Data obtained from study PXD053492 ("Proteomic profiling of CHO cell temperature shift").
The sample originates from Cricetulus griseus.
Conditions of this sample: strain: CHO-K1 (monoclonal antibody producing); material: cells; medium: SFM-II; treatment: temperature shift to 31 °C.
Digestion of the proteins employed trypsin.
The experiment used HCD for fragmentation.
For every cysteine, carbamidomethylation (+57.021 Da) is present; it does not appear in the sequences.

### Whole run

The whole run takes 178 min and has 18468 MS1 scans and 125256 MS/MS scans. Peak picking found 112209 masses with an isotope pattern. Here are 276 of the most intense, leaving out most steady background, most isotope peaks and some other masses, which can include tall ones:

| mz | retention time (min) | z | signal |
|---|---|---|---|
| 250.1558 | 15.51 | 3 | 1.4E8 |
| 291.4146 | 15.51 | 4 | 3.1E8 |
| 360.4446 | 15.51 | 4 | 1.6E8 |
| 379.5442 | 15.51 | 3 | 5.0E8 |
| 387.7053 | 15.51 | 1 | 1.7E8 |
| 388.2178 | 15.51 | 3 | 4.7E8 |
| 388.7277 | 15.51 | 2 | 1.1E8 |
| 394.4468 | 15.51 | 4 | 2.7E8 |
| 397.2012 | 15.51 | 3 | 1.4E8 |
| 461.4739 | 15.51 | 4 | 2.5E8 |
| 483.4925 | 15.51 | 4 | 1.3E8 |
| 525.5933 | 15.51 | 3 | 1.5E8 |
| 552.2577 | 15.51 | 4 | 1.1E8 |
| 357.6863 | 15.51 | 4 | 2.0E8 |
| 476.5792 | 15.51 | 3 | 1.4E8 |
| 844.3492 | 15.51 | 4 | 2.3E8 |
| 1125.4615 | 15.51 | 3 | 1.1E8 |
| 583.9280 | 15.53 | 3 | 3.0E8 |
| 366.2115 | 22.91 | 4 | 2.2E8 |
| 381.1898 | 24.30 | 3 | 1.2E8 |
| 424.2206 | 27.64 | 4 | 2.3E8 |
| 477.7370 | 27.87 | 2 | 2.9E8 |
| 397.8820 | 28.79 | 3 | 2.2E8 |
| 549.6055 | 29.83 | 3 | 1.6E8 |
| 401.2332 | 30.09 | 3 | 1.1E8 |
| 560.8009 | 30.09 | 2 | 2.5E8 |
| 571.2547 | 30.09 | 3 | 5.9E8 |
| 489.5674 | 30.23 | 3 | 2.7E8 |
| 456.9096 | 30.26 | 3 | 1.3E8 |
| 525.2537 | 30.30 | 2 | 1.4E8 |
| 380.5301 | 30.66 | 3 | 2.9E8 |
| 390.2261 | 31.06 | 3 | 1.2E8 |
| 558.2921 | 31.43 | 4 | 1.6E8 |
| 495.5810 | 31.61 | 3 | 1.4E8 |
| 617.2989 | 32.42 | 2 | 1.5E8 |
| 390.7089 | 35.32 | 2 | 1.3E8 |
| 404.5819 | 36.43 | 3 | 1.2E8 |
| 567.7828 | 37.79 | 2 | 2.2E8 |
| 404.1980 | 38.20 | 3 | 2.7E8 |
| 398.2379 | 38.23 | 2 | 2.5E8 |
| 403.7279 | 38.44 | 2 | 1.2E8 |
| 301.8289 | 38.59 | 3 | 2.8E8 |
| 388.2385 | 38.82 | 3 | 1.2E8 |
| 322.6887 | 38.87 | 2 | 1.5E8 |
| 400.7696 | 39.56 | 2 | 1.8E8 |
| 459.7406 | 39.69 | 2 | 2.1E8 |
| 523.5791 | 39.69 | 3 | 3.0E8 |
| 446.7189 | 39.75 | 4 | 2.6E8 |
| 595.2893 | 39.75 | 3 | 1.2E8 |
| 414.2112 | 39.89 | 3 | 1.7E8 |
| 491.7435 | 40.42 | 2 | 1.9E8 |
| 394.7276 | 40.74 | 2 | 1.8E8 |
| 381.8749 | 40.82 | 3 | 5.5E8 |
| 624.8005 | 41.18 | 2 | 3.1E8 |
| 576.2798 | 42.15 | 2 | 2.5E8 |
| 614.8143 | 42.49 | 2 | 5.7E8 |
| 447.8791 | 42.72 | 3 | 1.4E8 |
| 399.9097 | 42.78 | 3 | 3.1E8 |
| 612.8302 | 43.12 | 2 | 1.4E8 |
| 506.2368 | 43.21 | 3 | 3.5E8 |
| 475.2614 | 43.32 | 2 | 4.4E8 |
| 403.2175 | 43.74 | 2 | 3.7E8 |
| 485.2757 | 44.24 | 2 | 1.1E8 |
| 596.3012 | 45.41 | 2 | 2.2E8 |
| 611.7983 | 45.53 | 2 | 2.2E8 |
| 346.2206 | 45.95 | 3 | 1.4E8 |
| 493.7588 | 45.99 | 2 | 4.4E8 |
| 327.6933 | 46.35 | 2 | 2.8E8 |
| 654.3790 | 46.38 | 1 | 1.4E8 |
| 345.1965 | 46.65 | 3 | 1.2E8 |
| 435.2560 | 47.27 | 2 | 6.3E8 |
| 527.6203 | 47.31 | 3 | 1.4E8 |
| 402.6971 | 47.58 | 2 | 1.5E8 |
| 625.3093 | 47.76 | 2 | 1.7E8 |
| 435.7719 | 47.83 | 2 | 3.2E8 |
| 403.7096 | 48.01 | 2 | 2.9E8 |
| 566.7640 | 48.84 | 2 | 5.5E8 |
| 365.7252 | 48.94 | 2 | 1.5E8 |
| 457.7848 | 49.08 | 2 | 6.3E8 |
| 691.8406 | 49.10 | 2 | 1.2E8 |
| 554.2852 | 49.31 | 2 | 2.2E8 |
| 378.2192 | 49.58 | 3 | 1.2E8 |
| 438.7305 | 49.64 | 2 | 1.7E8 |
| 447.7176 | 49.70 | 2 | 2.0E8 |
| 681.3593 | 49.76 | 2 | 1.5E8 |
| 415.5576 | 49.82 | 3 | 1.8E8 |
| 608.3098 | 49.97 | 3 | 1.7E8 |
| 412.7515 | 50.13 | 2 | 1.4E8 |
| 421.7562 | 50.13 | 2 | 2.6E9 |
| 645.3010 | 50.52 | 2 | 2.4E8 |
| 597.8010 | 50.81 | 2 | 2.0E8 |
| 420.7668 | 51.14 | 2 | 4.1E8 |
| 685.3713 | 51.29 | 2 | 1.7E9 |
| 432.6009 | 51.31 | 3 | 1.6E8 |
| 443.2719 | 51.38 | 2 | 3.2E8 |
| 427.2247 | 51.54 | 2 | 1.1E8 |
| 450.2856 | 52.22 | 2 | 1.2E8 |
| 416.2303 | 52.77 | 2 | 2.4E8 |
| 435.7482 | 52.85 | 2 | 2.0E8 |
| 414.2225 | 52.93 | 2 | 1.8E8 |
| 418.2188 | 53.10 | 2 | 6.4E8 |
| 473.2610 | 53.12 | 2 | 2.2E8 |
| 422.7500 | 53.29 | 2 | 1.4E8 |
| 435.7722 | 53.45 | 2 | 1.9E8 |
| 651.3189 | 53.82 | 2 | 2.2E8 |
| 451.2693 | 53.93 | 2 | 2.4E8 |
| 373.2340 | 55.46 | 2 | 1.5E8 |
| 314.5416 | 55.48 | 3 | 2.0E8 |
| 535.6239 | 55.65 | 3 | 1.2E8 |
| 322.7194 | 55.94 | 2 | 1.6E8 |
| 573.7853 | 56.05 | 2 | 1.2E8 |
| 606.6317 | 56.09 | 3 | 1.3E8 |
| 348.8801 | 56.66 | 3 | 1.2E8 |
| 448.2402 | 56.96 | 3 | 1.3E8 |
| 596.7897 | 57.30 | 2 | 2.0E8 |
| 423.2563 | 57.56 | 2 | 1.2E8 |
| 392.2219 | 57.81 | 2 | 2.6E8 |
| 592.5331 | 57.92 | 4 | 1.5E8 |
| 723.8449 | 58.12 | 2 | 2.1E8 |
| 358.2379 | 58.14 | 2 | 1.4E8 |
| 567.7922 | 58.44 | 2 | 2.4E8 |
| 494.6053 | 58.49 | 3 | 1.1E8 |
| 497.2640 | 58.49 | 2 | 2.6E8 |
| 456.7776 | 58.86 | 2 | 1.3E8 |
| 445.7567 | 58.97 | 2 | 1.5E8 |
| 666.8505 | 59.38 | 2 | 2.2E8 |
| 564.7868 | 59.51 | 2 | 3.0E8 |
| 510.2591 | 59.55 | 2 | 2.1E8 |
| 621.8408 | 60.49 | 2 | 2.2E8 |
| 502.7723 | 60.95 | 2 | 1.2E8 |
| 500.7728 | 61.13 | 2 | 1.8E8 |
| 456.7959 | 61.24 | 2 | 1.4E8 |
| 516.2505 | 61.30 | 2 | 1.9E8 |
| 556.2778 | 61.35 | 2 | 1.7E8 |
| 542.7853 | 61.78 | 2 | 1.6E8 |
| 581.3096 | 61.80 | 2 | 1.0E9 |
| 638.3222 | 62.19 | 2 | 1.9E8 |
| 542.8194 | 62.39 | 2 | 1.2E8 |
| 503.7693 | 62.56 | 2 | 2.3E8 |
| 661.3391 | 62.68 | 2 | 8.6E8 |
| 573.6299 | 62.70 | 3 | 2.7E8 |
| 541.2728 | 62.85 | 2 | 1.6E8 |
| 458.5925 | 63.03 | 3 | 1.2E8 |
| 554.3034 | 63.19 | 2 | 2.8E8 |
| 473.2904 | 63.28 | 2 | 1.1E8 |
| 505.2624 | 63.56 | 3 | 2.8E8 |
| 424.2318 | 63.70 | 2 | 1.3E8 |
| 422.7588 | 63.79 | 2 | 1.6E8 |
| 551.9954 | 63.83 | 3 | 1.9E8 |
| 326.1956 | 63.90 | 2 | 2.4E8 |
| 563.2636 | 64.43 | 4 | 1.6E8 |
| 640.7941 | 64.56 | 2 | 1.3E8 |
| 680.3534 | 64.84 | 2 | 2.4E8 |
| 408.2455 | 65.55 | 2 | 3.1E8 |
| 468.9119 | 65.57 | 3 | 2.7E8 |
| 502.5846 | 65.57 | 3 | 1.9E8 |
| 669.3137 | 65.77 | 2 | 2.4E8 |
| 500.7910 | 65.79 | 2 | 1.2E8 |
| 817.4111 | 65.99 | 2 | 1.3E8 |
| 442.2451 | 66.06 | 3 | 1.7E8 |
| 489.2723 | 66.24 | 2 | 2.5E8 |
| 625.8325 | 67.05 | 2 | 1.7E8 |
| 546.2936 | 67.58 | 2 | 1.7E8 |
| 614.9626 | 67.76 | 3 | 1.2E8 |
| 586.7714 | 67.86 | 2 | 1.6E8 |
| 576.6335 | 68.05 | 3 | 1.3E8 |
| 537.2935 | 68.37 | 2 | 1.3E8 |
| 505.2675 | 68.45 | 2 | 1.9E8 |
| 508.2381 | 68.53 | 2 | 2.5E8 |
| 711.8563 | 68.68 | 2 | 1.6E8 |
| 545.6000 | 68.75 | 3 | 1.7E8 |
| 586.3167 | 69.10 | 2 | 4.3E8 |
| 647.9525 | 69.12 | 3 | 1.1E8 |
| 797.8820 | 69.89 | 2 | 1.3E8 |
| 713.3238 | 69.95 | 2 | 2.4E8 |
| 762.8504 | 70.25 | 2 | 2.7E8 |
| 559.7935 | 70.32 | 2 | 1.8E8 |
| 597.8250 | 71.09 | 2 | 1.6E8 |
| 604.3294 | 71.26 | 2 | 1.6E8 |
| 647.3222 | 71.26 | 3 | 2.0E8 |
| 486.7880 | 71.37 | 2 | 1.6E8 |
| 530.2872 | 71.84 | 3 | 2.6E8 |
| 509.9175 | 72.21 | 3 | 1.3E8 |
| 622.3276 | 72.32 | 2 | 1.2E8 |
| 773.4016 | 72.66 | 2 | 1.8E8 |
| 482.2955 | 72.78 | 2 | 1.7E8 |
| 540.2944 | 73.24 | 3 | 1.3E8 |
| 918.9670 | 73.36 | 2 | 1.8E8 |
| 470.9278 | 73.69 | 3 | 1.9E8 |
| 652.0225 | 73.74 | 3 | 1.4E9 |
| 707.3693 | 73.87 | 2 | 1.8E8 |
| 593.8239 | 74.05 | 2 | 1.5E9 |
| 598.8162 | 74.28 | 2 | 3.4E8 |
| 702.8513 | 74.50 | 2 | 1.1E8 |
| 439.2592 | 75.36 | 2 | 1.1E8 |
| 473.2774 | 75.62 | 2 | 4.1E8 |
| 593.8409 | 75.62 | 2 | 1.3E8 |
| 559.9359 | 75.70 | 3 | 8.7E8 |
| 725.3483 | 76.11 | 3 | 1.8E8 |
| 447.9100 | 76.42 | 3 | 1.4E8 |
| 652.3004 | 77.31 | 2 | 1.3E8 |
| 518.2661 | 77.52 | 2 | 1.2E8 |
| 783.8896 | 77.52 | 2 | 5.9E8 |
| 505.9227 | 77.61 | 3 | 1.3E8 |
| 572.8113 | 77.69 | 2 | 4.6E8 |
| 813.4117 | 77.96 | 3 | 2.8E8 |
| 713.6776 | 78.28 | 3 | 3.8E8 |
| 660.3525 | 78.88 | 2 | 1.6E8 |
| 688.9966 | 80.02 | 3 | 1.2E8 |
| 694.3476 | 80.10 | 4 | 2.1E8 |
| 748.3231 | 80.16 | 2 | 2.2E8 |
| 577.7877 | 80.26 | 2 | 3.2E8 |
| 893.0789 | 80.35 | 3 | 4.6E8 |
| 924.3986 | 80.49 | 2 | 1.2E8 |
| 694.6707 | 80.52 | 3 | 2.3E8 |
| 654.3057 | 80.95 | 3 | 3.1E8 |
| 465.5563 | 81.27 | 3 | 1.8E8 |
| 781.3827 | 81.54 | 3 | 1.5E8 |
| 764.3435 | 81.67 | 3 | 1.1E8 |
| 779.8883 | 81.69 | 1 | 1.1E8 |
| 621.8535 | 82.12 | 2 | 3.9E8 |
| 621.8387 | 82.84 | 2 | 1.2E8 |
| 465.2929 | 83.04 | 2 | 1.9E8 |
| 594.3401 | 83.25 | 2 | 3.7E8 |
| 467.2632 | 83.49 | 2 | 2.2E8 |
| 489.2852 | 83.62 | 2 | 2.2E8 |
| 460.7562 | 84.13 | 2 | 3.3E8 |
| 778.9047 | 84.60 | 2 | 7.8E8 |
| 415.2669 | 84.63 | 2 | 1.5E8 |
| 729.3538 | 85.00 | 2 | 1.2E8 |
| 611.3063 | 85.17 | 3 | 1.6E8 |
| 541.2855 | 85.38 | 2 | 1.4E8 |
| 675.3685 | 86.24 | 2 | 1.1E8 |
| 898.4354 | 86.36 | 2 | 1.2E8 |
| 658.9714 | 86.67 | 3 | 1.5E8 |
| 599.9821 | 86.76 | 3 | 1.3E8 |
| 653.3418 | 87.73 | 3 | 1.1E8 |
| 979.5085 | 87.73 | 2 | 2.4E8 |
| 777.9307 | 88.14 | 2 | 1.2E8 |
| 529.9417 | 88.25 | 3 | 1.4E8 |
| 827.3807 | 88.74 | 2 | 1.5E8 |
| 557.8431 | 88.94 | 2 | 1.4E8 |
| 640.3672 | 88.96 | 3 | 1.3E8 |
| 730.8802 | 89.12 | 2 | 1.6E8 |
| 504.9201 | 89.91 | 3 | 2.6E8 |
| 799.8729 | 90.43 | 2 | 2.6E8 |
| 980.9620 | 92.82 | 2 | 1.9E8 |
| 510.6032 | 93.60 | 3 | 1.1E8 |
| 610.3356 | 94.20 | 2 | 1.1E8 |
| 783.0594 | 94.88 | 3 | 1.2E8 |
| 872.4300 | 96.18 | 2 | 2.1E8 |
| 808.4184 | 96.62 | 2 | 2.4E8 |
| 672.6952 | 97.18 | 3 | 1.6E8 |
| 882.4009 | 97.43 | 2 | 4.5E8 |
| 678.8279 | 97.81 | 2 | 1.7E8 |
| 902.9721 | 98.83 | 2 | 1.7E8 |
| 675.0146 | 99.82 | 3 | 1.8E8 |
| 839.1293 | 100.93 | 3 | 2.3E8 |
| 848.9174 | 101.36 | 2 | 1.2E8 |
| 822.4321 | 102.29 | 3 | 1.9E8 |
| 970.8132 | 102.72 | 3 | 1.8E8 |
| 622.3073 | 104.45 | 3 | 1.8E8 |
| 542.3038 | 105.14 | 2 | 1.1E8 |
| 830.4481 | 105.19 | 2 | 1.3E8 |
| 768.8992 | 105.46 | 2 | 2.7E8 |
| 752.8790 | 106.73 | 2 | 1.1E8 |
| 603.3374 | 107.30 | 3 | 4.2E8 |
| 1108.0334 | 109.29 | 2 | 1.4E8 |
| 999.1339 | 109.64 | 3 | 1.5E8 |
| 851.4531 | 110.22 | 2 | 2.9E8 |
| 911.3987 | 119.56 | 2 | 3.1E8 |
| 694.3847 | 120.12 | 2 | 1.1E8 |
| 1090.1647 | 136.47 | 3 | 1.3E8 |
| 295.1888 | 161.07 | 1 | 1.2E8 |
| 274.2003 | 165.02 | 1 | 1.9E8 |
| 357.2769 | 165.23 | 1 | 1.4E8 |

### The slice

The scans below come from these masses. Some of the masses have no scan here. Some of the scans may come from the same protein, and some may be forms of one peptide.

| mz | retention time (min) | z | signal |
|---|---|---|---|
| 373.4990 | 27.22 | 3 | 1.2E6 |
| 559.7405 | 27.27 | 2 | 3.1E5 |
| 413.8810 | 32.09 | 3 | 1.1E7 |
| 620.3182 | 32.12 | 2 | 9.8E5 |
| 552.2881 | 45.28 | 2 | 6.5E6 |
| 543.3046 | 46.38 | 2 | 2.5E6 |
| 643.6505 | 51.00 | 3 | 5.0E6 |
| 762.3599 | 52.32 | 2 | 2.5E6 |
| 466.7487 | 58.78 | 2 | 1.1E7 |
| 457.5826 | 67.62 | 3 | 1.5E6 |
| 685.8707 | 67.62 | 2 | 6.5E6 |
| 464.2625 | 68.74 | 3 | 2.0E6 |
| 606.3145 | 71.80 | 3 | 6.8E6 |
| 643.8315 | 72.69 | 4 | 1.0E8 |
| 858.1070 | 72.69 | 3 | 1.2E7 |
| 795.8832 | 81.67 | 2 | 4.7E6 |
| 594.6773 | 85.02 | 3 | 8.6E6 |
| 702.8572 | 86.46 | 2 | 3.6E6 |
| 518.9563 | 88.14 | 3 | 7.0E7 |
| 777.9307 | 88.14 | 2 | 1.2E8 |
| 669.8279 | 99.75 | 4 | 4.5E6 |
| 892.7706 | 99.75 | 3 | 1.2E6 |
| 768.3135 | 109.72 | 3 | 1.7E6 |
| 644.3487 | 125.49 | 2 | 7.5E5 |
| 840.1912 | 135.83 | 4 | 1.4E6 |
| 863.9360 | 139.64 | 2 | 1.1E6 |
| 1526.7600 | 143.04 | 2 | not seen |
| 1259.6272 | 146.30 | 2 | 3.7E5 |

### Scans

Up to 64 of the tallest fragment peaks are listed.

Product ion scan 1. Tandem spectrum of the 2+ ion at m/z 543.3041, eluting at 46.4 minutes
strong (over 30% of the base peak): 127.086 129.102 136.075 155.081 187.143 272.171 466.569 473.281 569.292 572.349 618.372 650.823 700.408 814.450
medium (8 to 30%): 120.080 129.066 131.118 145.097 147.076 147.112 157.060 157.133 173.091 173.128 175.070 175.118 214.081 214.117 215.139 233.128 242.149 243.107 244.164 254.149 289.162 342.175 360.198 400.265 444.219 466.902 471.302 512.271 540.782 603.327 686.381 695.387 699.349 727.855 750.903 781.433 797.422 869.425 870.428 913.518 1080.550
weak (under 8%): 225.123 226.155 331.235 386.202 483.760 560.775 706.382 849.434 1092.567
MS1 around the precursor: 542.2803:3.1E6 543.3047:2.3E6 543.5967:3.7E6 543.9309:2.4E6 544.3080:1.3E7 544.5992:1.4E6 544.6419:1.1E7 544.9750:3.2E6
Call: ATVNQVLANR [0.99]
Protein: Protein disulfide-isomerase A6 (Pdia6, A0A8C2MCQ6)
Fragment ions: 145.10 = a2, 155.08 = b2-18, 173.09 = b2, 175.12 = y1, 244.16 = a3, 254.15 = b3-18, 289.16 = y2, 342.18 = int(VNQ), 360.20 = y3, 386.20 = b4, 473.28 = y4, 572.35 = y5, 700.41 = y6, 797.42 = y7-17, 814.45 = y7, 913.52 = y8

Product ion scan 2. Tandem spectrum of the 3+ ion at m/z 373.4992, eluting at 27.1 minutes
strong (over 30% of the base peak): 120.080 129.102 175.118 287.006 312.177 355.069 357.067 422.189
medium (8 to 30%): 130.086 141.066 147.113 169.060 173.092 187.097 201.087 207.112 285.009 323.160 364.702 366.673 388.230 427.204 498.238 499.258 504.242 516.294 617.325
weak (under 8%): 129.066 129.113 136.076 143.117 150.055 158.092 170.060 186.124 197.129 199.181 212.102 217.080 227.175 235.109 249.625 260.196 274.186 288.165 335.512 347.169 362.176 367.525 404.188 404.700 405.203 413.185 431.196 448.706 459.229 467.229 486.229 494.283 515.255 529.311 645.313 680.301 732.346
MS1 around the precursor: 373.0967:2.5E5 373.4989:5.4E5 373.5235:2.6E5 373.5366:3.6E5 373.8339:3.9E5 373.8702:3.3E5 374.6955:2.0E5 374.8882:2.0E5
Call: EGAESFADHR [0.99]
Protein: Talin 1 (Tln1, A0A8C2MVT2)
Fragment ions: 120.08 = imm F, 129.11 = imm R, 158.09 = y1-17, 169.06 = b2-18, 175.12 = y1, 249.63 = y4^2+, 312.18 = y2, 323.16 = y5^2+, 366.67 = y6^2+, 422.19 = y7-18^2+, 427.20 = y3, 431.20 = y7^2+, 486.23 = y9-18^2+, 498.24 = y4, 645.31 = y5, 732.35 = y6

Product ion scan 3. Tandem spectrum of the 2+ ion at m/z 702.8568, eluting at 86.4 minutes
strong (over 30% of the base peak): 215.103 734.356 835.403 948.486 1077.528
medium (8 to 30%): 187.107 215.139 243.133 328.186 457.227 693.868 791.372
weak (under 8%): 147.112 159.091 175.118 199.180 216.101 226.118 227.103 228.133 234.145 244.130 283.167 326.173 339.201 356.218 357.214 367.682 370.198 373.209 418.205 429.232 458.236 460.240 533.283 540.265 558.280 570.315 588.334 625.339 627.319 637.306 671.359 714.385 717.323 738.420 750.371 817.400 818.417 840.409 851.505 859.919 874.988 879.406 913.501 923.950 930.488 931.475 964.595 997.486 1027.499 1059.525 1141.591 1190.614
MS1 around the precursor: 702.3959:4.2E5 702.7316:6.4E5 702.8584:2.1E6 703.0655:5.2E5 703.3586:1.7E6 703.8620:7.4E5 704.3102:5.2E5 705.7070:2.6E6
Call: DVIELTPSNFNR [0.99]
Protein: Protein disulfide-isomerase A6 (Pdia6, A0A8C2MCQ6)
Fragment ions: 175.12 = y1, 187.11 = a2, 215.10 = b2, 215.14 = int(LT), 243.13 = int(IE), 328.19 = b3, 356.22 = int(IEL), 367.68 = y6^2+, 418.21 = y7^2+, 429.23 = a4, 457.23 = b4, 570.32 = b5, 637.31 = y5, 671.36 = b6, 717.32 = y6-17, 734.36 = y6, 817.40 = y7-18, 835.40 = y7, 948.49 = y8, 1059.53 = y9-18, 1077.53 = y9, 1190.61 = y10

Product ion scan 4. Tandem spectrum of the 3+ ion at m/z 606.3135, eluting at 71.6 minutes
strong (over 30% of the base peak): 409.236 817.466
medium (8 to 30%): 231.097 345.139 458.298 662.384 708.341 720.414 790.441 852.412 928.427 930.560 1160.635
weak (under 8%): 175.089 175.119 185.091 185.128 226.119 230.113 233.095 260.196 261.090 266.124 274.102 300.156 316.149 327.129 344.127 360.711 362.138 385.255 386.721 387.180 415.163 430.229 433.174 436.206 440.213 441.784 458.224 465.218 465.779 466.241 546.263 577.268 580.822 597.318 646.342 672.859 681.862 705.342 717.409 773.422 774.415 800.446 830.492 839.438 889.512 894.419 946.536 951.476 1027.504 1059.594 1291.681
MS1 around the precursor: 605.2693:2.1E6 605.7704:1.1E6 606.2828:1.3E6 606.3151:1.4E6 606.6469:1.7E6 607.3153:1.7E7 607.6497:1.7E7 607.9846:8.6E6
Call: HQSLGGQYGVQGFPTIK [0.99]
Protein: Protein disulfide-isomerase A6 (Pdia6, A0A8C2MCQ6)
Fragment ions: 260.20 = y2, 266.12 = b2, 386.72 = y7-18^2+, 436.21 = b8^2+, 458.30 = y4, 466.24 = b4, 662.38 = y6, 708.34 = b7, 773.42 = y7-17, 790.44 = y7, 889.51 = y8, 928.43 = b9, 946.54 = y9, 1027.50 = b10
Probable co-eluting peptide: AASDIAMTELPPTHPIR (3+, m/z 607.31): 175.12 = y1, 230.11 = b3, 345.14 = b4, 385.26 = y3, 458.22 = b5, 720.41 = y6, 817.47 = y7, 1059.59 = y9, 1160.64 = y10, 1291.68 = y11

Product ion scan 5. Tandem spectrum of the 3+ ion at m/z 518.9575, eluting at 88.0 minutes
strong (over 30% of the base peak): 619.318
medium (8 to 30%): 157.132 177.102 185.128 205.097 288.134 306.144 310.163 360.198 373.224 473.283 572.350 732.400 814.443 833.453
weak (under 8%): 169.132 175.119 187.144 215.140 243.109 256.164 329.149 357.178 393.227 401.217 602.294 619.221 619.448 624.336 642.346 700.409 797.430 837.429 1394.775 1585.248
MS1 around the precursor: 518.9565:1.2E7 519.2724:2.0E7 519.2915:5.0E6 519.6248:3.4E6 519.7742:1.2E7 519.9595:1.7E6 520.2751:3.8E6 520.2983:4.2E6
Against scan 1, the neutral mass is about 469.26 Da heavier. Recurring here: scan 1's y1, y3, y4, y5, y6 and y7. Shifted by that mass: that scan's b2 to 642.35 (b7 here).
Call: LAAVDATVNQVLANR [0.99]
Protein: Protein disulfide-isomerase A6 (Pdia6, A0A8C2MCQ6)
Fragment ions: 157.13 = a2, 175.12 = y1, 185.13 = b2, 256.16 = b3, 357.18 = int(AAVD), 360.20 = y3, 473.28 = y4, 572.35 = y5, 624.34 = b7-18, 642.35 = b7, 700.41 = y6, 797.43 = y7-17, 814.44 = y7

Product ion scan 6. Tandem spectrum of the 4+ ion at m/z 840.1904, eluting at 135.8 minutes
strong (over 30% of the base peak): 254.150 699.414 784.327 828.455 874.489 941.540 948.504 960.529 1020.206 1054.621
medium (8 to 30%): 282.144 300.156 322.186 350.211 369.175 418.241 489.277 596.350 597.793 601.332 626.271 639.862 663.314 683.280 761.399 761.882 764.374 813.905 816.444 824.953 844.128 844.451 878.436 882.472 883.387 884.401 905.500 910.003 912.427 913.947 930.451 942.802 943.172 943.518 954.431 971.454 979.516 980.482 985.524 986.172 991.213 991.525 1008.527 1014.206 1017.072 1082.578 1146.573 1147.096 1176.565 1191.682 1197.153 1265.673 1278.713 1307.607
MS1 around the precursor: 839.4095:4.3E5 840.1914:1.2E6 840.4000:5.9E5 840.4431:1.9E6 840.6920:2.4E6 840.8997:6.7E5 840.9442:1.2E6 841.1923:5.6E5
Call: EGISQEALHTQMLTAVQEISHLIEPLATAAR [0.99]
Protein: Talin 1 (Tln1, A0A8C2MVT2)
Fragment ions: 282.14 = b3-18, 300.16 = b3, 322.19 = int(ALH), 350.21 = y7^2+, 369.18 = b4-18, 418.24 = y4, 489.28 = y5, 596.35 = y11^2+, 597.79 = b11^2+, 626.27 = b6-18, 639.86 = y12^2+, 663.31 = b12^2+, 699.41 = y7, 816.44 = y15-17^2+, 824.95 = y15^2+, 828.46 = y8, 844.13 = y23^3+, 874.49 = y16^2+, 905.50 = y25^3+, 910.00 = y17^2+, 941.54 = y9, 948.50 = y26^3+, 960.53 = y18^2+, 1017.07 = y19^2+, 1020.21 = y28^3+, 1054.62 = y10, 1082.58 = y20^2+, 1176.57 = b11-18, 1191.68 = y11, 1197.15 = y22^2+, 1278.71 = y12, 1307.61 = b12-18

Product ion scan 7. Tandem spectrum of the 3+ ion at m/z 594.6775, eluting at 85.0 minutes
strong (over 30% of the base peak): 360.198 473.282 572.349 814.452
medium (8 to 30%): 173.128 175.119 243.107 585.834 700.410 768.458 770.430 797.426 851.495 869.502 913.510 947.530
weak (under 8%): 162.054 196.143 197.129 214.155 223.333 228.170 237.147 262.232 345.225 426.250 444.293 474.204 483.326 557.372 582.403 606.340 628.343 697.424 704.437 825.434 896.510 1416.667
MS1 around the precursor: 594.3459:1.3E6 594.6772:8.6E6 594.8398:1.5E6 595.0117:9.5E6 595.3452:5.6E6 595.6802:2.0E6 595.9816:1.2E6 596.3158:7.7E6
Relative to scan 5, the neutral mass is about 227.16 Da heavier. Shared peaks include scan 5's y1, y3, y4, y5, y6 and y7. Moved by the same mass: scan 5's b3 to 483.33 (b5 here), b7 to 869.50 (b9 here).
Call: VKLAAVDATVNQVLANR [0.99]
Protein: Protein disulfide-isomerase A6 (Pdia6, A0A8C2MCQ6)
Fragment ions: 175.12 = y1, 228.17 = b2, 237.15 = y4^2+, 243.11 = int(NQ), 360.20 = y3, 426.25 = b9-18^2+, 473.28 = y4, 483.33 = b5, 572.35 = y5, 582.40 = b6, 697.42 = b7, 700.41 = y6, 768.46 = b8, 797.43 = y7-17, 814.45 = y7, 851.50 = b9-18, 869.50 = b9, 913.51 = y8
Probable co-eluting peptide: QIDQFLVVAR (2+, m/z 594.84): 345.23 = y3, 444.29 = y4, 557.37 = y5, 947.53 = y8

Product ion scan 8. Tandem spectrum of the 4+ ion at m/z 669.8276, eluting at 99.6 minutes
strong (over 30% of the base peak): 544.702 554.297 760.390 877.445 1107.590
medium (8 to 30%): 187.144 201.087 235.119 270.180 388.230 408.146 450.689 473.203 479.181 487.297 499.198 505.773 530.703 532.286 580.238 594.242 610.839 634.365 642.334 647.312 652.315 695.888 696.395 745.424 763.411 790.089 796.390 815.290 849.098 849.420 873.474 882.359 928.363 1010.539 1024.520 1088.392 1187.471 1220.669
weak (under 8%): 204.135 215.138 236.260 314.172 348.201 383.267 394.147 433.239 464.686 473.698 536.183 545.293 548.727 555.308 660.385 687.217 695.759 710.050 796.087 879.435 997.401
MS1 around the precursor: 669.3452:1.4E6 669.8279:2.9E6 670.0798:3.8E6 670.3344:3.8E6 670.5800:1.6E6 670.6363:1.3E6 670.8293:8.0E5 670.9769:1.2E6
Call: MCEEHQLCVVAVLPHILDTGAAGR [0.99]
Protein: Protein disulfide-isomerase A6 (Pdia6, A0A8C2MCQ6)
Fragment ions: 235.12 = int(PH), 270.18 = int(VVA), 348.20 = int(LPH), 383.27 = int(VAVL), 408.15 = b6^2+, 464.69 = b7^2+, 505.77 = y10^2+, 532.29 = y6, 536.18 = b8-17^2+, 544.70 = b8^2+, 545.29 = y11-18^2+, 554.30 = y11^2+, 594.24 = b9^2+, 610.84 = y12^2+, 647.31 = y7, 660.39 = y13^2+, 687.22 = b5, 695.89 = y14^2+, 696.40 = y14^2+ isotope, 745.42 = y15^2+, 760.39 = y8, 815.29 = b6, 849.10 = y23^3+, 873.47 = y9, 928.36 = b7, 1010.54 = y10, 1088.39 = b8, 1107.59 = y11, 1187.47 = b9, 1220.67 = y12
Probable co-eluting peptide: EALFNEFVAAAR (2+, m/z 669.34): 201.09 = b2, 314.17 = b3, 388.23 = y4, 487.30 = y5, 634.37 = y6, 763.41 = y7, 1024.52 = y9

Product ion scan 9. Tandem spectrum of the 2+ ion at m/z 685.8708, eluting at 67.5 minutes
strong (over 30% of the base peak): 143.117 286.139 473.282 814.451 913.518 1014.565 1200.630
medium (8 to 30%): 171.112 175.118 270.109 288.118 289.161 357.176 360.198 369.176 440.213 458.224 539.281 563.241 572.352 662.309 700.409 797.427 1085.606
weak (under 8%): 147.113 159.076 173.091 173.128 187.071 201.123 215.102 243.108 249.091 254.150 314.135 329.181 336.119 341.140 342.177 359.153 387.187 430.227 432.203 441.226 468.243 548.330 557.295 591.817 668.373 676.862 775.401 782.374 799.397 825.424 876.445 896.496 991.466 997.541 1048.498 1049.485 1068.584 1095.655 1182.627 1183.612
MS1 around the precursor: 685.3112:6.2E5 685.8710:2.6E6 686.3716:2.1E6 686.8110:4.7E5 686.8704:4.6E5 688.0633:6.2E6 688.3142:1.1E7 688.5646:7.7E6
Relative to scan 5, the neutral mass is about 184.12 Da lighter. Recurring here: that scan's y1, y3, y4, y5, y6 and y7. Moved by the same mass: scan 5's b7 to 458.22 (b5 here).
Call: AVDATVNQVLANR [0.99]
Protein: Protein disulfide-isomerase A6 (Pdia6, A0A8C2MCQ6)
Fragment ions: 143.12 = a2, 159.08 = int(DA-28), 171.11 = b2, 173.09 = int(AT), 173.13 = int(TV-28), 175.12 = y1, 187.07 = int(DA), 201.12 = int(TV), 215.10 = int(VD), 243.11 = int(NQ), 270.11 = int(DAT-18), 286.14 = b3, 288.12 = int(DAT), 289.16 = y2, 329.18 = a4, 342.18 = int(VNQ), 357.18 = b4, 360.20 = y3, 387.19 = int(VDAT), 430.23 = a5, 440.21 = b5-18, 458.22 = b5, 473.28 = y4, 539.28 = b6-18, 557.30 = b6, 572.35 = y5, 591.82 = y11-18^2+, 676.86 = p-18^2+, 700.41 = y6, 782.37 = b8-17, 797.43 = y7-17, 799.40 = b8, 814.45 = y7, 896.50 = y8-17, 913.52 = y8, 997.54 = y9-17, 1014.57 = y9, 1068.58 = y10-17, 1085.61 = y10, 1182.63 = y11-18, 1183.61 = y11-17, 1200.63 = y11

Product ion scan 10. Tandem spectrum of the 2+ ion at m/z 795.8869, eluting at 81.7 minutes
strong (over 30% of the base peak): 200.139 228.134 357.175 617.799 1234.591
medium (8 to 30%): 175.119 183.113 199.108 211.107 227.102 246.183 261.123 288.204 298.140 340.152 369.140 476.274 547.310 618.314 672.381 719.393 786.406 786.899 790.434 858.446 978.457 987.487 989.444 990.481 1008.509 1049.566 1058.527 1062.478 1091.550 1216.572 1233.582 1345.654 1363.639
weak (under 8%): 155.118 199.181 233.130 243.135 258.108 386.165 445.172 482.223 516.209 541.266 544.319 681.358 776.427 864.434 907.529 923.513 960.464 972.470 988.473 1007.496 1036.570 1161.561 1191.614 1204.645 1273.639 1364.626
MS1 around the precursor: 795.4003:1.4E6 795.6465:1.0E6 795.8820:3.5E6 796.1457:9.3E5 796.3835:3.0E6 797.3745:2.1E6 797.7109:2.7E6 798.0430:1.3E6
Call: NLEPEW[Dioxidation]ATAATEVK [0.90]
Protein: Protein disulfide-isomerase A6 (Pdia6, A0A8C2MCQ6)
Fragment ions: 199.11 = int(EP-28), 200.14 = a2, 211.11 = b2-17, 227.10 = int(EP), 228.13 = b2, 243.14 = int(LE), 246.18 = y2, 340.15 = b3-17, 357.18 = b3, 445.17 = int(PEW[Dioxidation]), 476.27 = y4, 516.21 = int(PEW[Dioxidation]A), 547.31 = y5, 617.80 = y11^2+, 719.39 = y7, 790.43 = y8, 990.48 = y9-18, 1008.51 = y9, 1216.57 = b11, 1234.59 = y11, 1345.65 = y12-18, 1363.64 = y12

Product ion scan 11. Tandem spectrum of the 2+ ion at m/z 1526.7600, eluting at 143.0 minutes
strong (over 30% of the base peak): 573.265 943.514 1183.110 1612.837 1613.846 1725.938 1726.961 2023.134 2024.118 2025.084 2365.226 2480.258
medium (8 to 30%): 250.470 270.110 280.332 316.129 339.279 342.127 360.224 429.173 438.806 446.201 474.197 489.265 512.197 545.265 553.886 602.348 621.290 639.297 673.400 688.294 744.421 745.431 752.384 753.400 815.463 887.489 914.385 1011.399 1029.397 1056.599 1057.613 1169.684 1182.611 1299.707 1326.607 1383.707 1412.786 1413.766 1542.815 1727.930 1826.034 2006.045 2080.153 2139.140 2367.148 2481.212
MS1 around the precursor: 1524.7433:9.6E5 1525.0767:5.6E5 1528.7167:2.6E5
Call: GTEWVDPEDPTVIAEN[Deamidated]ELLGAAAAIEAAAK [0.70]
Protein: Talin 1 (Tln1, A0A8C2MVT2), if the peptide is right
Fragment ions: 270.11 = b3-18, 316.13 = int(EW), 342.13 = int(DPE), 360.22 = y4, 446.20 = a4, 474.20 = b4, 489.27 = y5, 573.27 = b5, 602.35 = y6, 639.30 = int(PEDPTV), 673.40 = y7, 688.29 = b6, 744.42 = y8, 815.46 = y9, 914.39 = b8, 943.51 = y11, 1011.40 = b9-18, 1029.40 = b9, 1056.60 = y12, 1169.68 = y13, 1183.11 = y24^2+, 1326.61 = b12, 1413.77 = y15, 1542.82 = y16, 1613.85 = y17, 2006.05 = y21-18, 2024.12 = y21, 2139.14 = y22, 2365.23 = y24, 2480.26 = y25

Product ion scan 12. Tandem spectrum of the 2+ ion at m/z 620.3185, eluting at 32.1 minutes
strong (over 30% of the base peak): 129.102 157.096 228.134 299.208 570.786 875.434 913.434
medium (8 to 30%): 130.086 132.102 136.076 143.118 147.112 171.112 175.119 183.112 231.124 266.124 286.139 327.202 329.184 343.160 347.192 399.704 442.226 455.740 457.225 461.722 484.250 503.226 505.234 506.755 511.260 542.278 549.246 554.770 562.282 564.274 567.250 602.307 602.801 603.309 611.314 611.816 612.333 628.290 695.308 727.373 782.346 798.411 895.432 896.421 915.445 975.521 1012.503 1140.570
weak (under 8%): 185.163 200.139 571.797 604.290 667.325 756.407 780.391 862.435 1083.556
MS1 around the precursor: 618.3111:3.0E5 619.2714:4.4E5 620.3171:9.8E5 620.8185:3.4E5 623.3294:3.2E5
Call: VGAVDADKHQSL [0.99]
Protein: Protein disulfide-isomerase A6 (Pdia6, A0A8C2MCQ6)
Fragment ions: 129.10 = a2, 132.10 = y1, 143.12 = int(AV-28), 157.10 = b2, 171.11 = int(AV), 200.14 = a3, 228.13 = b3, 266.12 = int(HQ), 286.14 = int(AVD), 299.21 = a4, 327.20 = b4, 329.18 = y3-18, 343.16 = int(GAVD), 347.19 = y3, 399.70 = y7^2+, 442.23 = b5, 457.23 = y8^2+, 484.25 = y4, 506.76 = y9^2+, 511.26 = b10^2+, 542.28 = y10^2+, 554.77 = b11^2+, 570.79 = y11^2+, 611.31 = p-18^2+, 628.29 = b7, 727.37 = y6, 780.39 = y7-18, 798.41 = y7, 875.43 = b9-18, 895.43 = y8-18, 896.42 = y8-17, 913.43 = y8, 1012.50 = y9, 1083.56 = y10, 1140.57 = y11

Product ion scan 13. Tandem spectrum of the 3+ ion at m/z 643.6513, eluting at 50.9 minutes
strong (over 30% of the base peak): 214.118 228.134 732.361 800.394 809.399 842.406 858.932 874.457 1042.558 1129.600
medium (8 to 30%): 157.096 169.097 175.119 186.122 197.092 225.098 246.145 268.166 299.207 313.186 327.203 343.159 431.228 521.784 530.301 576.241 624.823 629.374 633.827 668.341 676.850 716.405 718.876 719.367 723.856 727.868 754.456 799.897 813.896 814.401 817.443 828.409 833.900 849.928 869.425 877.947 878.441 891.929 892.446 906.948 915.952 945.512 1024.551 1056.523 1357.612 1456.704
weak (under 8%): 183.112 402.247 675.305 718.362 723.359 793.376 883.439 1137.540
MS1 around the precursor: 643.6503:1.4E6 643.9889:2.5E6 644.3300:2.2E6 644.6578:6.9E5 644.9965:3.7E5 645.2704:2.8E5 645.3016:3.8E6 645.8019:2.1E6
Compared with scan 12, the neutral mass is about 689.31 Da heavier. Shared peaks include scan 12's b2, b3 and b4.
Call: VGAVDADKHQSLGGQYGVQ [0.90]
Protein: Protein disulfide-isomerase A6 (Pdia6, A0A8C2MCQ6)
Fragment ions: 157.10 = b2, 228.13 = b3, 246.15 = y2, 299.21 = a4, 327.20 = b4, 343.16 = int(GAVD), 668.34 = b14^2+, 723.36 = b15-18^2+, 723.86 = b15-17^2+, 732.36 = b15^2+, 793.38 = y15-17^2+, 813.90 = b16^2+, 814.40 = b16^2+ isotope, 833.90 = b17-17^2+, 842.41 = b17^2+, 883.44 = b18-17^2+, 891.93 = b18^2+

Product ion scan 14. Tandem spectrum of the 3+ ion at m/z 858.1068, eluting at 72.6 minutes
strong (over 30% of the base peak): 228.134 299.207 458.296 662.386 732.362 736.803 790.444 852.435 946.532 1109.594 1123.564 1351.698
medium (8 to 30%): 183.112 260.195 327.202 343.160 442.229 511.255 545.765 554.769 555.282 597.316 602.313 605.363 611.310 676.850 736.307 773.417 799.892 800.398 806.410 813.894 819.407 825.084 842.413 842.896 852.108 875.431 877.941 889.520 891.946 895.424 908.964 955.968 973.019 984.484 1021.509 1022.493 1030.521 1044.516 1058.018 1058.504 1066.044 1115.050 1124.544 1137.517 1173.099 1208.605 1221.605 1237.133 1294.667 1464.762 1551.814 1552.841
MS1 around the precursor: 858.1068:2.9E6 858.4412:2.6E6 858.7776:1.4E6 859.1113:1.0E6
Relative to scan 13, the neutral mass is about 643.37 Da heavier. The peaks in common include that scan's b3, b4, b15^2+, b16^2+, b17^2+ and b18^2+. Shifted by that mass: scan 13's y2 to 889.52 (y8 here).
Call: VGAVDADKHQSLGGQYGVQGFPTIK [0.99]
Protein: Protein disulfide-isomerase A6 (Pdia6, A0A8C2MCQ6)
Fragment ions: 228.13 = b3, 260.20 = y2, 299.21 = a4, 327.20 = b4, 343.16 = int(GAVD), 442.23 = b5, 458.30 = y4, 511.26 = b10^2+, 545.77 = b11-18^2+, 554.77 = b11^2+, 602.31 = b12-18^2+, 605.36 = y5, 611.31 = b12^2+, 662.39 = y6, 732.36 = b15^2+, 773.42 = y7-17, 790.44 = y7, 813.89 = b16^2+, 825.08 = y24^3+, 842.41 = b17^2+, 852.11 = p-18^3+, 852.44 = p-17^3+, 875.43 = b9-18, 889.52 = y8, 891.95 = b18^2+, 908.96 = y17^2+, 946.53 = y9, 955.97 = b19^2+, 973.02 = y18^2+, 984.48 = b20^2+, 1021.51 = b10, 1030.52 = y19^2+, 1058.02 = b21^2+, 1066.04 = y20^2+, 1109.59 = y10, 1115.05 = y21-17^2+, 1123.56 = y21^2+, 1173.10 = y22^2+, 1208.61 = y23^2+, 1221.61 = b12, 1237.13 = y24^2+, 1294.67 = y12, 1351.70 = y13, 1464.76 = y14, 1551.81 = y15

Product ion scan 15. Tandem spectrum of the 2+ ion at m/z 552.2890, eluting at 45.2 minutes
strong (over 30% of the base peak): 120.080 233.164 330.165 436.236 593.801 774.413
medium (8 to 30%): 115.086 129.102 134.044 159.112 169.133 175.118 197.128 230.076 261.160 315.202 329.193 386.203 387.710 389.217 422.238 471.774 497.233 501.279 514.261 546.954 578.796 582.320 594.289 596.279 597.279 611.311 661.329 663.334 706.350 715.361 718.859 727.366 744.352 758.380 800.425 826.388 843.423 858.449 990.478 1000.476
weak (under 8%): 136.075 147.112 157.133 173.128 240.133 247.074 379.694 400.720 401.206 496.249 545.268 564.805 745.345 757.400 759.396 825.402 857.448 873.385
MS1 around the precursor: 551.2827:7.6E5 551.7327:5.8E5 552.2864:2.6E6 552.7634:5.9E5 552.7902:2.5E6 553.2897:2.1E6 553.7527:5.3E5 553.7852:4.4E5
Call: IFQKGEAPVD [0.99]
Protein: Protein disulfide-isomerase A6 (Pdia6, A0A8C2MCQ6)
Fragment ions: 120.08 = imm F, 134.04 = y1, 233.16 = a2, 261.16 = b2, 330.17 = y3, 386.20 = int(KGEA), 387.71 = b7^2+, 389.22 = b3, 401.21 = y4, 436.24 = b8^2+, 715.36 = y7, 774.41 = b7, 825.40 = y8-18, 826.39 = y8-17, 843.42 = y8, 990.48 = y9

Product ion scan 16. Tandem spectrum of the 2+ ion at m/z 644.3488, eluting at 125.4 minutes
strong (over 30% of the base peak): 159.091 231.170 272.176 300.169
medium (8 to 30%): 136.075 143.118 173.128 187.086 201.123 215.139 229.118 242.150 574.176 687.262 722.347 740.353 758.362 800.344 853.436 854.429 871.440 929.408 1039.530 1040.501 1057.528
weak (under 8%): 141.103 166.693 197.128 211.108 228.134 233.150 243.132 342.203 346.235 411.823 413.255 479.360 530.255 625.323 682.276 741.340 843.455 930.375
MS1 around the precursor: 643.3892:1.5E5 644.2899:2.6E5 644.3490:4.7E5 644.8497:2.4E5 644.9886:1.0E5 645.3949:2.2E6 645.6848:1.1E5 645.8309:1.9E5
Call: EVIQSNSLWLV [0.99]
Protein: Protein disulfide-isomerase A6 (Pdia6, A0A8C2MCQ6)
Fragment ions: 159.09 = imm W, 201.12 = a2, 211.11 = b2-18, 229.12 = b2, 231.17 = y2, 242.15 = int(IQ), 272.18 = int(LW-28), 300.17 = int(LW), 342.20 = b3, 413.26 = int(LWL), 740.35 = b7-18, 741.34 = b7-17, 758.36 = b7, 843.46 = a8, 853.44 = b8-18, 854.43 = b8-17, 871.44 = b8, 1039.53 = b9-18, 1040.50 = b9-17, 1057.53 = b9

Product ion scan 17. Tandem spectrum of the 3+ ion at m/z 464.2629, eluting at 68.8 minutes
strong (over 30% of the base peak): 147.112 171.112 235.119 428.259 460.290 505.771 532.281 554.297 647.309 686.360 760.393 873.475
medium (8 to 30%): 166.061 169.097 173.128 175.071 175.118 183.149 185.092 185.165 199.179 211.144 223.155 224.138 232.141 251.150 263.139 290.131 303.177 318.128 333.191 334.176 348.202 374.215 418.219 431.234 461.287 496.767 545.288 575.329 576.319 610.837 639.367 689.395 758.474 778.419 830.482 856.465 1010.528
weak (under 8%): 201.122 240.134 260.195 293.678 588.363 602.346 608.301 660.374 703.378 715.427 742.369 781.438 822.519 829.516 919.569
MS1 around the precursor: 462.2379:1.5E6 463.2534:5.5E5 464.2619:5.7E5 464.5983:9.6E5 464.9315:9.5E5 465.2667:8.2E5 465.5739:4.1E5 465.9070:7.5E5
Relative to scan 8, this peptide measures about 1285.51 Da lighter. Recurring here: scan 8's y7, y8, y9, y10, y10^2+, y11^2+, y12^2+ and y13^2+.
Call: AVLPHILDTGAAGR [0.99]
Protein: Protein disulfide-isomerase A6 (Pdia6, A0A8C2MCQ6)
Fragment ions: 171.11 = b2, 175.12 = y1, 183.15 = int(LP-28), 211.14 = int(LP), 223.16 = int(HI-28), 232.14 = y2, 235.12 = int(PH), 251.15 = int(HI), 303.18 = y3, 348.20 = int(LPH), 374.22 = y4, 431.23 = y5, 461.29 = int(LPHI), 496.77 = y10-18^2+, 505.77 = y10^2+, 532.28 = y6, 545.29 = y11-18^2+, 554.30 = y11^2+, 610.84 = y12^2+, 647.31 = y7, 660.37 = y13^2+, 760.39 = y8, 873.48 = y9, 1010.53 = y10

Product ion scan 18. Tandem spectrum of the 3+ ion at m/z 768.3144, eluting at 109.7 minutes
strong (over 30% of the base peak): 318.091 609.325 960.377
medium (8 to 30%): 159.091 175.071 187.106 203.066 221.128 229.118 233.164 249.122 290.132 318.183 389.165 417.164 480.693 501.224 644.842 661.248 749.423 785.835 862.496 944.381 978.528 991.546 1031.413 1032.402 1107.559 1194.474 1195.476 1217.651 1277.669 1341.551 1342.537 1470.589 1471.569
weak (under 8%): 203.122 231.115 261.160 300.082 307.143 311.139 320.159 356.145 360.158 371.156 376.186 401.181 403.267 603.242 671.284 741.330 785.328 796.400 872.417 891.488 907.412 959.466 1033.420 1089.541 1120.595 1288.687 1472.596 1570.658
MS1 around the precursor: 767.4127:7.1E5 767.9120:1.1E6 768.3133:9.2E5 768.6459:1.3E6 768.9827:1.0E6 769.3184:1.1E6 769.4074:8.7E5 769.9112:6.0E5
Call: SDDVWMVEFYAPW[Oxidation]CGHCK [0.65] or SDDVWMVEFYAP[Oxidation]WCGHCK [0.25]
Protein: Protein disulfide-isomerase A6 (Pdia6, A0A8C2MCQ6)
Fragment ions (top candidate): 159.09 = imm W, 175.07 = a2, 203.07 = b2, 203.12 = int(MV-28), 229.12 = int(VE), 231.12 = int(MV), 300.08 = b3-18, 307.14 = y2, 311.14 = int(FY), 318.09 = b3, 360.16 = int(MVE), 376.19 = int(VEF), 389.17 = a4, 401.18 = int(DVW), 417.16 = b4, 480.69 = y7^2+, 501.22 = y4, 603.24 = b5, 661.25 = y5, 671.28 = y10^2+, 785.33 = y12^2+, 785.84 = y12^2+ isotope, 944.38 = b8-18, 960.38 = y7, 1031.41 = y8, 1194.47 = y9, 1195.48 = y9 isotope, 1341.55 = y10, 1470.59 = y11

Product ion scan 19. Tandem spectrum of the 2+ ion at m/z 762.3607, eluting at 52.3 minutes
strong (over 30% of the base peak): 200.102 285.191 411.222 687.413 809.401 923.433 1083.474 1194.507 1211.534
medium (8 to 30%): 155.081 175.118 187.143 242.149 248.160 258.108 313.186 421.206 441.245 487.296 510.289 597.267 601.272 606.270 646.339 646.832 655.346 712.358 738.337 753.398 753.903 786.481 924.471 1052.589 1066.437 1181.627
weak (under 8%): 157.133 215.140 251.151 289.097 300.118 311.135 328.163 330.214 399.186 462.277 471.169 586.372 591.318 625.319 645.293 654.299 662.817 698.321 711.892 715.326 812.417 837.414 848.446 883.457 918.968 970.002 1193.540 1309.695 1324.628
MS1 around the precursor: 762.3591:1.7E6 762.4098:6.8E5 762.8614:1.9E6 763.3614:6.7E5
Call: AGALQCNPSDVYTK [0.99]
Protein: Talin 1 (Tln1, A0A8C2MVT2)
Fragment ions: 200.10 = b3, 242.15 = int(LQ), 248.16 = y2, 285.19 = a4, 289.10 = int(QC), 300.12 = int(PSD), 313.19 = b4, 399.19 = int(PSDV), 411.22 = y3, 441.25 = b5, 510.29 = y4, 597.27 = y10-18^2+, 601.27 = b6, 606.27 = y10^2+, 625.32 = y5, 654.30 = y11-17^2+, 662.82 = y11^2+, 698.32 = y12^2+, 712.36 = y6, 715.33 = b7, 809.40 = y7, 923.43 = y8, 1066.44 = y9-17, 1083.47 = y9, 1193.54 = y10-18, 1194.51 = y10-17, 1211.53 = y10, 1324.63 = y11

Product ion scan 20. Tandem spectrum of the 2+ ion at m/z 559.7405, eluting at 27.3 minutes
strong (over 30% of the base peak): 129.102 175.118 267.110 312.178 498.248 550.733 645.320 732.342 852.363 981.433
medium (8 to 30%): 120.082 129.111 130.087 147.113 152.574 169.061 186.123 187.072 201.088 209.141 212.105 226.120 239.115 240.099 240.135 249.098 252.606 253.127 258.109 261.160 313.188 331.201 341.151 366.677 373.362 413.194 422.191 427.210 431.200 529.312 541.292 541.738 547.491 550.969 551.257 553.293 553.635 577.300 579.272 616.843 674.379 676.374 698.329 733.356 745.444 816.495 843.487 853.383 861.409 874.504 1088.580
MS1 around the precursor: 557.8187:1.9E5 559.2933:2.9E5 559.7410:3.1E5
Same neutral mass as scan 2, in a different charge state and at about the same time. Shared peaks include that scan's y1, y2, y3, y4, y5, y6, y6^2+ and y7^2+.
Call: EGAESFADHR [0.90]
Protein: Talin 1 (Tln1, A0A8C2MVT2)
Fragment ions: 120.08 = imm F, 169.06 = b2-18, 175.12 = y1, 187.07 = b2, 240.10 = b3-18, 258.11 = b3, 312.18 = y2, 366.68 = y6^2+, 422.19 = y7-18^2+, 427.21 = y3, 431.20 = y7^2+, 498.25 = y4, 550.73 = p-18^2+, 645.32 = y5, 732.34 = y6

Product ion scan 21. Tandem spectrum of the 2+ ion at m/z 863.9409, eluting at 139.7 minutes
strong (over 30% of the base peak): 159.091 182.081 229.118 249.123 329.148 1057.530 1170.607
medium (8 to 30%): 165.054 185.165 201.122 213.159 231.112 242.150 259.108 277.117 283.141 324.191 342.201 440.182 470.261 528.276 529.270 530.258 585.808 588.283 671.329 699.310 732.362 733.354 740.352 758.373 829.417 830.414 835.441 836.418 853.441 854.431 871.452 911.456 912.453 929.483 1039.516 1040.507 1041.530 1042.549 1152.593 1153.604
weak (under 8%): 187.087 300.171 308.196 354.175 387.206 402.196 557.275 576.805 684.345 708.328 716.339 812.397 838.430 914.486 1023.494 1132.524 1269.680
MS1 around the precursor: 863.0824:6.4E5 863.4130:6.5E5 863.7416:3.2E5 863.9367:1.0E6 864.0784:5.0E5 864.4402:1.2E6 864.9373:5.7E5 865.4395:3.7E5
Relative to scan 16, the neutral mass is about 439.18 Da heavier. The peaks in common include scan 16's b2, b3, b7, b8 and b9.
Call: EVIQSNSLWLVEFY [0.99]
Protein: Protein disulfide-isomerase A6 (Pdia6, A0A8C2MCQ6)
Fragment ions: 159.09 = imm W, 182.08 = y1, 185.17 = int(VI-28), 201.12 = a2, 213.16 = int(VI), 229.12 = b2, 242.15 = int(IQ), 249.12 = int(EF-28), 259.11 = int(EF-18), 277.12 = int(EF), 300.17 = int(LW), 324.19 = b3-18, 329.15 = y2, 342.20 = b3, 402.20 = int(SNSL), 440.18 = y3-18, 470.26 = b4, 528.28 = int(WLVE), 671.33 = b6, 740.35 = b7-18, 758.37 = b7, 853.44 = b8-18, 854.43 = b8-17, 871.45 = b8, 1039.52 = b9-18, 1040.51 = b9-17, 1057.53 = b9, 1152.59 = b10-18, 1153.60 = b10-18 isotope, 1170.61 = b10, 1269.68 = b11

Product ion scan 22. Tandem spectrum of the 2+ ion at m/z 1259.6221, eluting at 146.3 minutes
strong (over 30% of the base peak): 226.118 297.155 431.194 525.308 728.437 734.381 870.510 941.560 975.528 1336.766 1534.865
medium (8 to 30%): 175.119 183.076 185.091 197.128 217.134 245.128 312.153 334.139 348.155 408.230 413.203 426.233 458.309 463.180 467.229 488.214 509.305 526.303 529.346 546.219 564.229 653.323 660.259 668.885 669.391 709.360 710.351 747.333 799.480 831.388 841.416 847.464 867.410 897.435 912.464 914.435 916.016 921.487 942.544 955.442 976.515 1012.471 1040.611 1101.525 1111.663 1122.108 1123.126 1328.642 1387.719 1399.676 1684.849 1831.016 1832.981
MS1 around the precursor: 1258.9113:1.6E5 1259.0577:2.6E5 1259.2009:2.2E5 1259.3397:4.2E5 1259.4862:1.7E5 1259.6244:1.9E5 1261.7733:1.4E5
Call: not identified

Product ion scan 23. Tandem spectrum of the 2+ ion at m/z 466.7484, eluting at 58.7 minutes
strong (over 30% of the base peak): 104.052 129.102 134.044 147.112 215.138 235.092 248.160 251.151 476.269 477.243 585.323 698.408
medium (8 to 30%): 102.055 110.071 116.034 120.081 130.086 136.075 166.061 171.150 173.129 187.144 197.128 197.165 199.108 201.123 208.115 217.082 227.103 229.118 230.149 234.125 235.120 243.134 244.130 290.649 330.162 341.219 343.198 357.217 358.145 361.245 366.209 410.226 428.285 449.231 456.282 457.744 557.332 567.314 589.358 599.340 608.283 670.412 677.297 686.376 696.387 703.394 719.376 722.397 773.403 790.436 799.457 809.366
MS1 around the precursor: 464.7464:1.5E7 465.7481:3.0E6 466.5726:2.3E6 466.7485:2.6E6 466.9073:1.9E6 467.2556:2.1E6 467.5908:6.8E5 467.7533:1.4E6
Call: KDVIELTD [0.99]
Protein: Protein disulfide-isomerase A6 (Pdia6, A0A8C2MCQ6)
Fragment ions: 102.06 = imm E, 116.03 = y1-18, 134.04 = y1, 217.08 = y2-18, 227.10 = b2-17, 235.09 = y2, 244.13 = b2, 330.16 = y3-18, 343.20 = b3, 428.29 = a4, 456.28 = b4, 457.74 = p-18^2+, 557.33 = a5, 567.31 = b5-18, 585.32 = b5, 670.41 = a6, 698.41 = b6, 799.46 = b7

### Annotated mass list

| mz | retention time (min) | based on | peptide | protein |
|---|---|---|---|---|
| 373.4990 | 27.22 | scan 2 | EGAESFADHR | Tln1 |
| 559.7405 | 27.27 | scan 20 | EGAESFADHR | Tln1 |
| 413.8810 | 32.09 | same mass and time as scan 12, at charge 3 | VGAVDADKHQSL | Pdia6 |
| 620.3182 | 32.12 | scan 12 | VGAVDADKHQSL | Pdia6 |
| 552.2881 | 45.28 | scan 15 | IFQKGEAPVD | Pdia6 |
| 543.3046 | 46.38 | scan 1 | ATVNQVLANR | Pdia6 |
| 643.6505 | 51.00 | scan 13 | VGAVDADKHQSLGGQYGVQ | Pdia6 |
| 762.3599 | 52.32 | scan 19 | AGALQCNPSDVYTK | Tln1 |
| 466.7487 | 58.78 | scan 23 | KDVIELTD | Pdia6 |
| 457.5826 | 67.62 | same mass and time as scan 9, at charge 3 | AVDATVNQVLANR | Pdia6 |
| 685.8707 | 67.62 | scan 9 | AVDATVNQVLANR | Pdia6 |
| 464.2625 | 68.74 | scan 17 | AVLPHILDTGAAGR | Pdia6 |
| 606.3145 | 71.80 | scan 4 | HQSLGGQYGVQGFPTIK | Pdia6 |
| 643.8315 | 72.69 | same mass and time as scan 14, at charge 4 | VGAVDADKHQSLGGQYGVQGFPTIK | Pdia6 |
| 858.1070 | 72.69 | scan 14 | VGAVDADKHQSLGGQYGVQGFPTIK | Pdia6 |
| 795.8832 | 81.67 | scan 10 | NLEPEW[Dioxidation]ATAATEVK | Pdia6 |
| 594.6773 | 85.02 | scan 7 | VKLAAVDATVNQVLANR | Pdia6 |
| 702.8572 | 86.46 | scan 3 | DVIELTPSNFNR | Pdia6 |
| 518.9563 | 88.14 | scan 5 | LAAVDATVNQVLANR | Pdia6 |
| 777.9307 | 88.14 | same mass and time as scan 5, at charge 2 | LAAVDATVNQVLANR | Pdia6 |
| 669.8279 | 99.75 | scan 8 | MCEEHQLCVVAVLPHILDTGAAGR | Pdia6 |
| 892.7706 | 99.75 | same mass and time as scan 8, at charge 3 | MCEEHQLCVVAVLPHILDTGAAGR | Pdia6 |
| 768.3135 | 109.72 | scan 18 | SDDVWMVEFYAPW[Oxidation]CGHCK (site uncertain) | Pdia6 |
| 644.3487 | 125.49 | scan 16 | EVIQSNSLWLV | Pdia6 |
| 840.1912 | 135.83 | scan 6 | EGISQEALHTQMLTAVQEISHLIEPLATAAR | Tln1 |
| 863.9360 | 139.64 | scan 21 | EVIQSNSLWLVEFY | Pdia6 |
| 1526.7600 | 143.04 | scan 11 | GTEWVDPEDPTVIAEN[Deamidated]ELLGAAAAIEAAAK (uncertain) | Tln1, if the peptide is right |
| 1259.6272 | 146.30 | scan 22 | unknown | - |

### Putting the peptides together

- Scans 1, 3, 4, 5, 7, 8, 9, 10, 12, 13, 14, 15, 16, 17, 18, 21 and 23: 17 peptides of Protein disulfide-isomerase A6 (Pdia6, A0A8C2MCQ6). These scans cover residues 31-56, 83-107, 165-172, 182-213, 220-236, 247-256 and 295-318 of its 445 residues.
- Scans 2, 6, 19 and 20: 3 peptides of Talin 1 (Tln1, A0A8C2MVT2). These scans cover residues 1691-1721, 1934-1947 and 2007-2016 of its 2541 residues. Scan 11 may belong here too.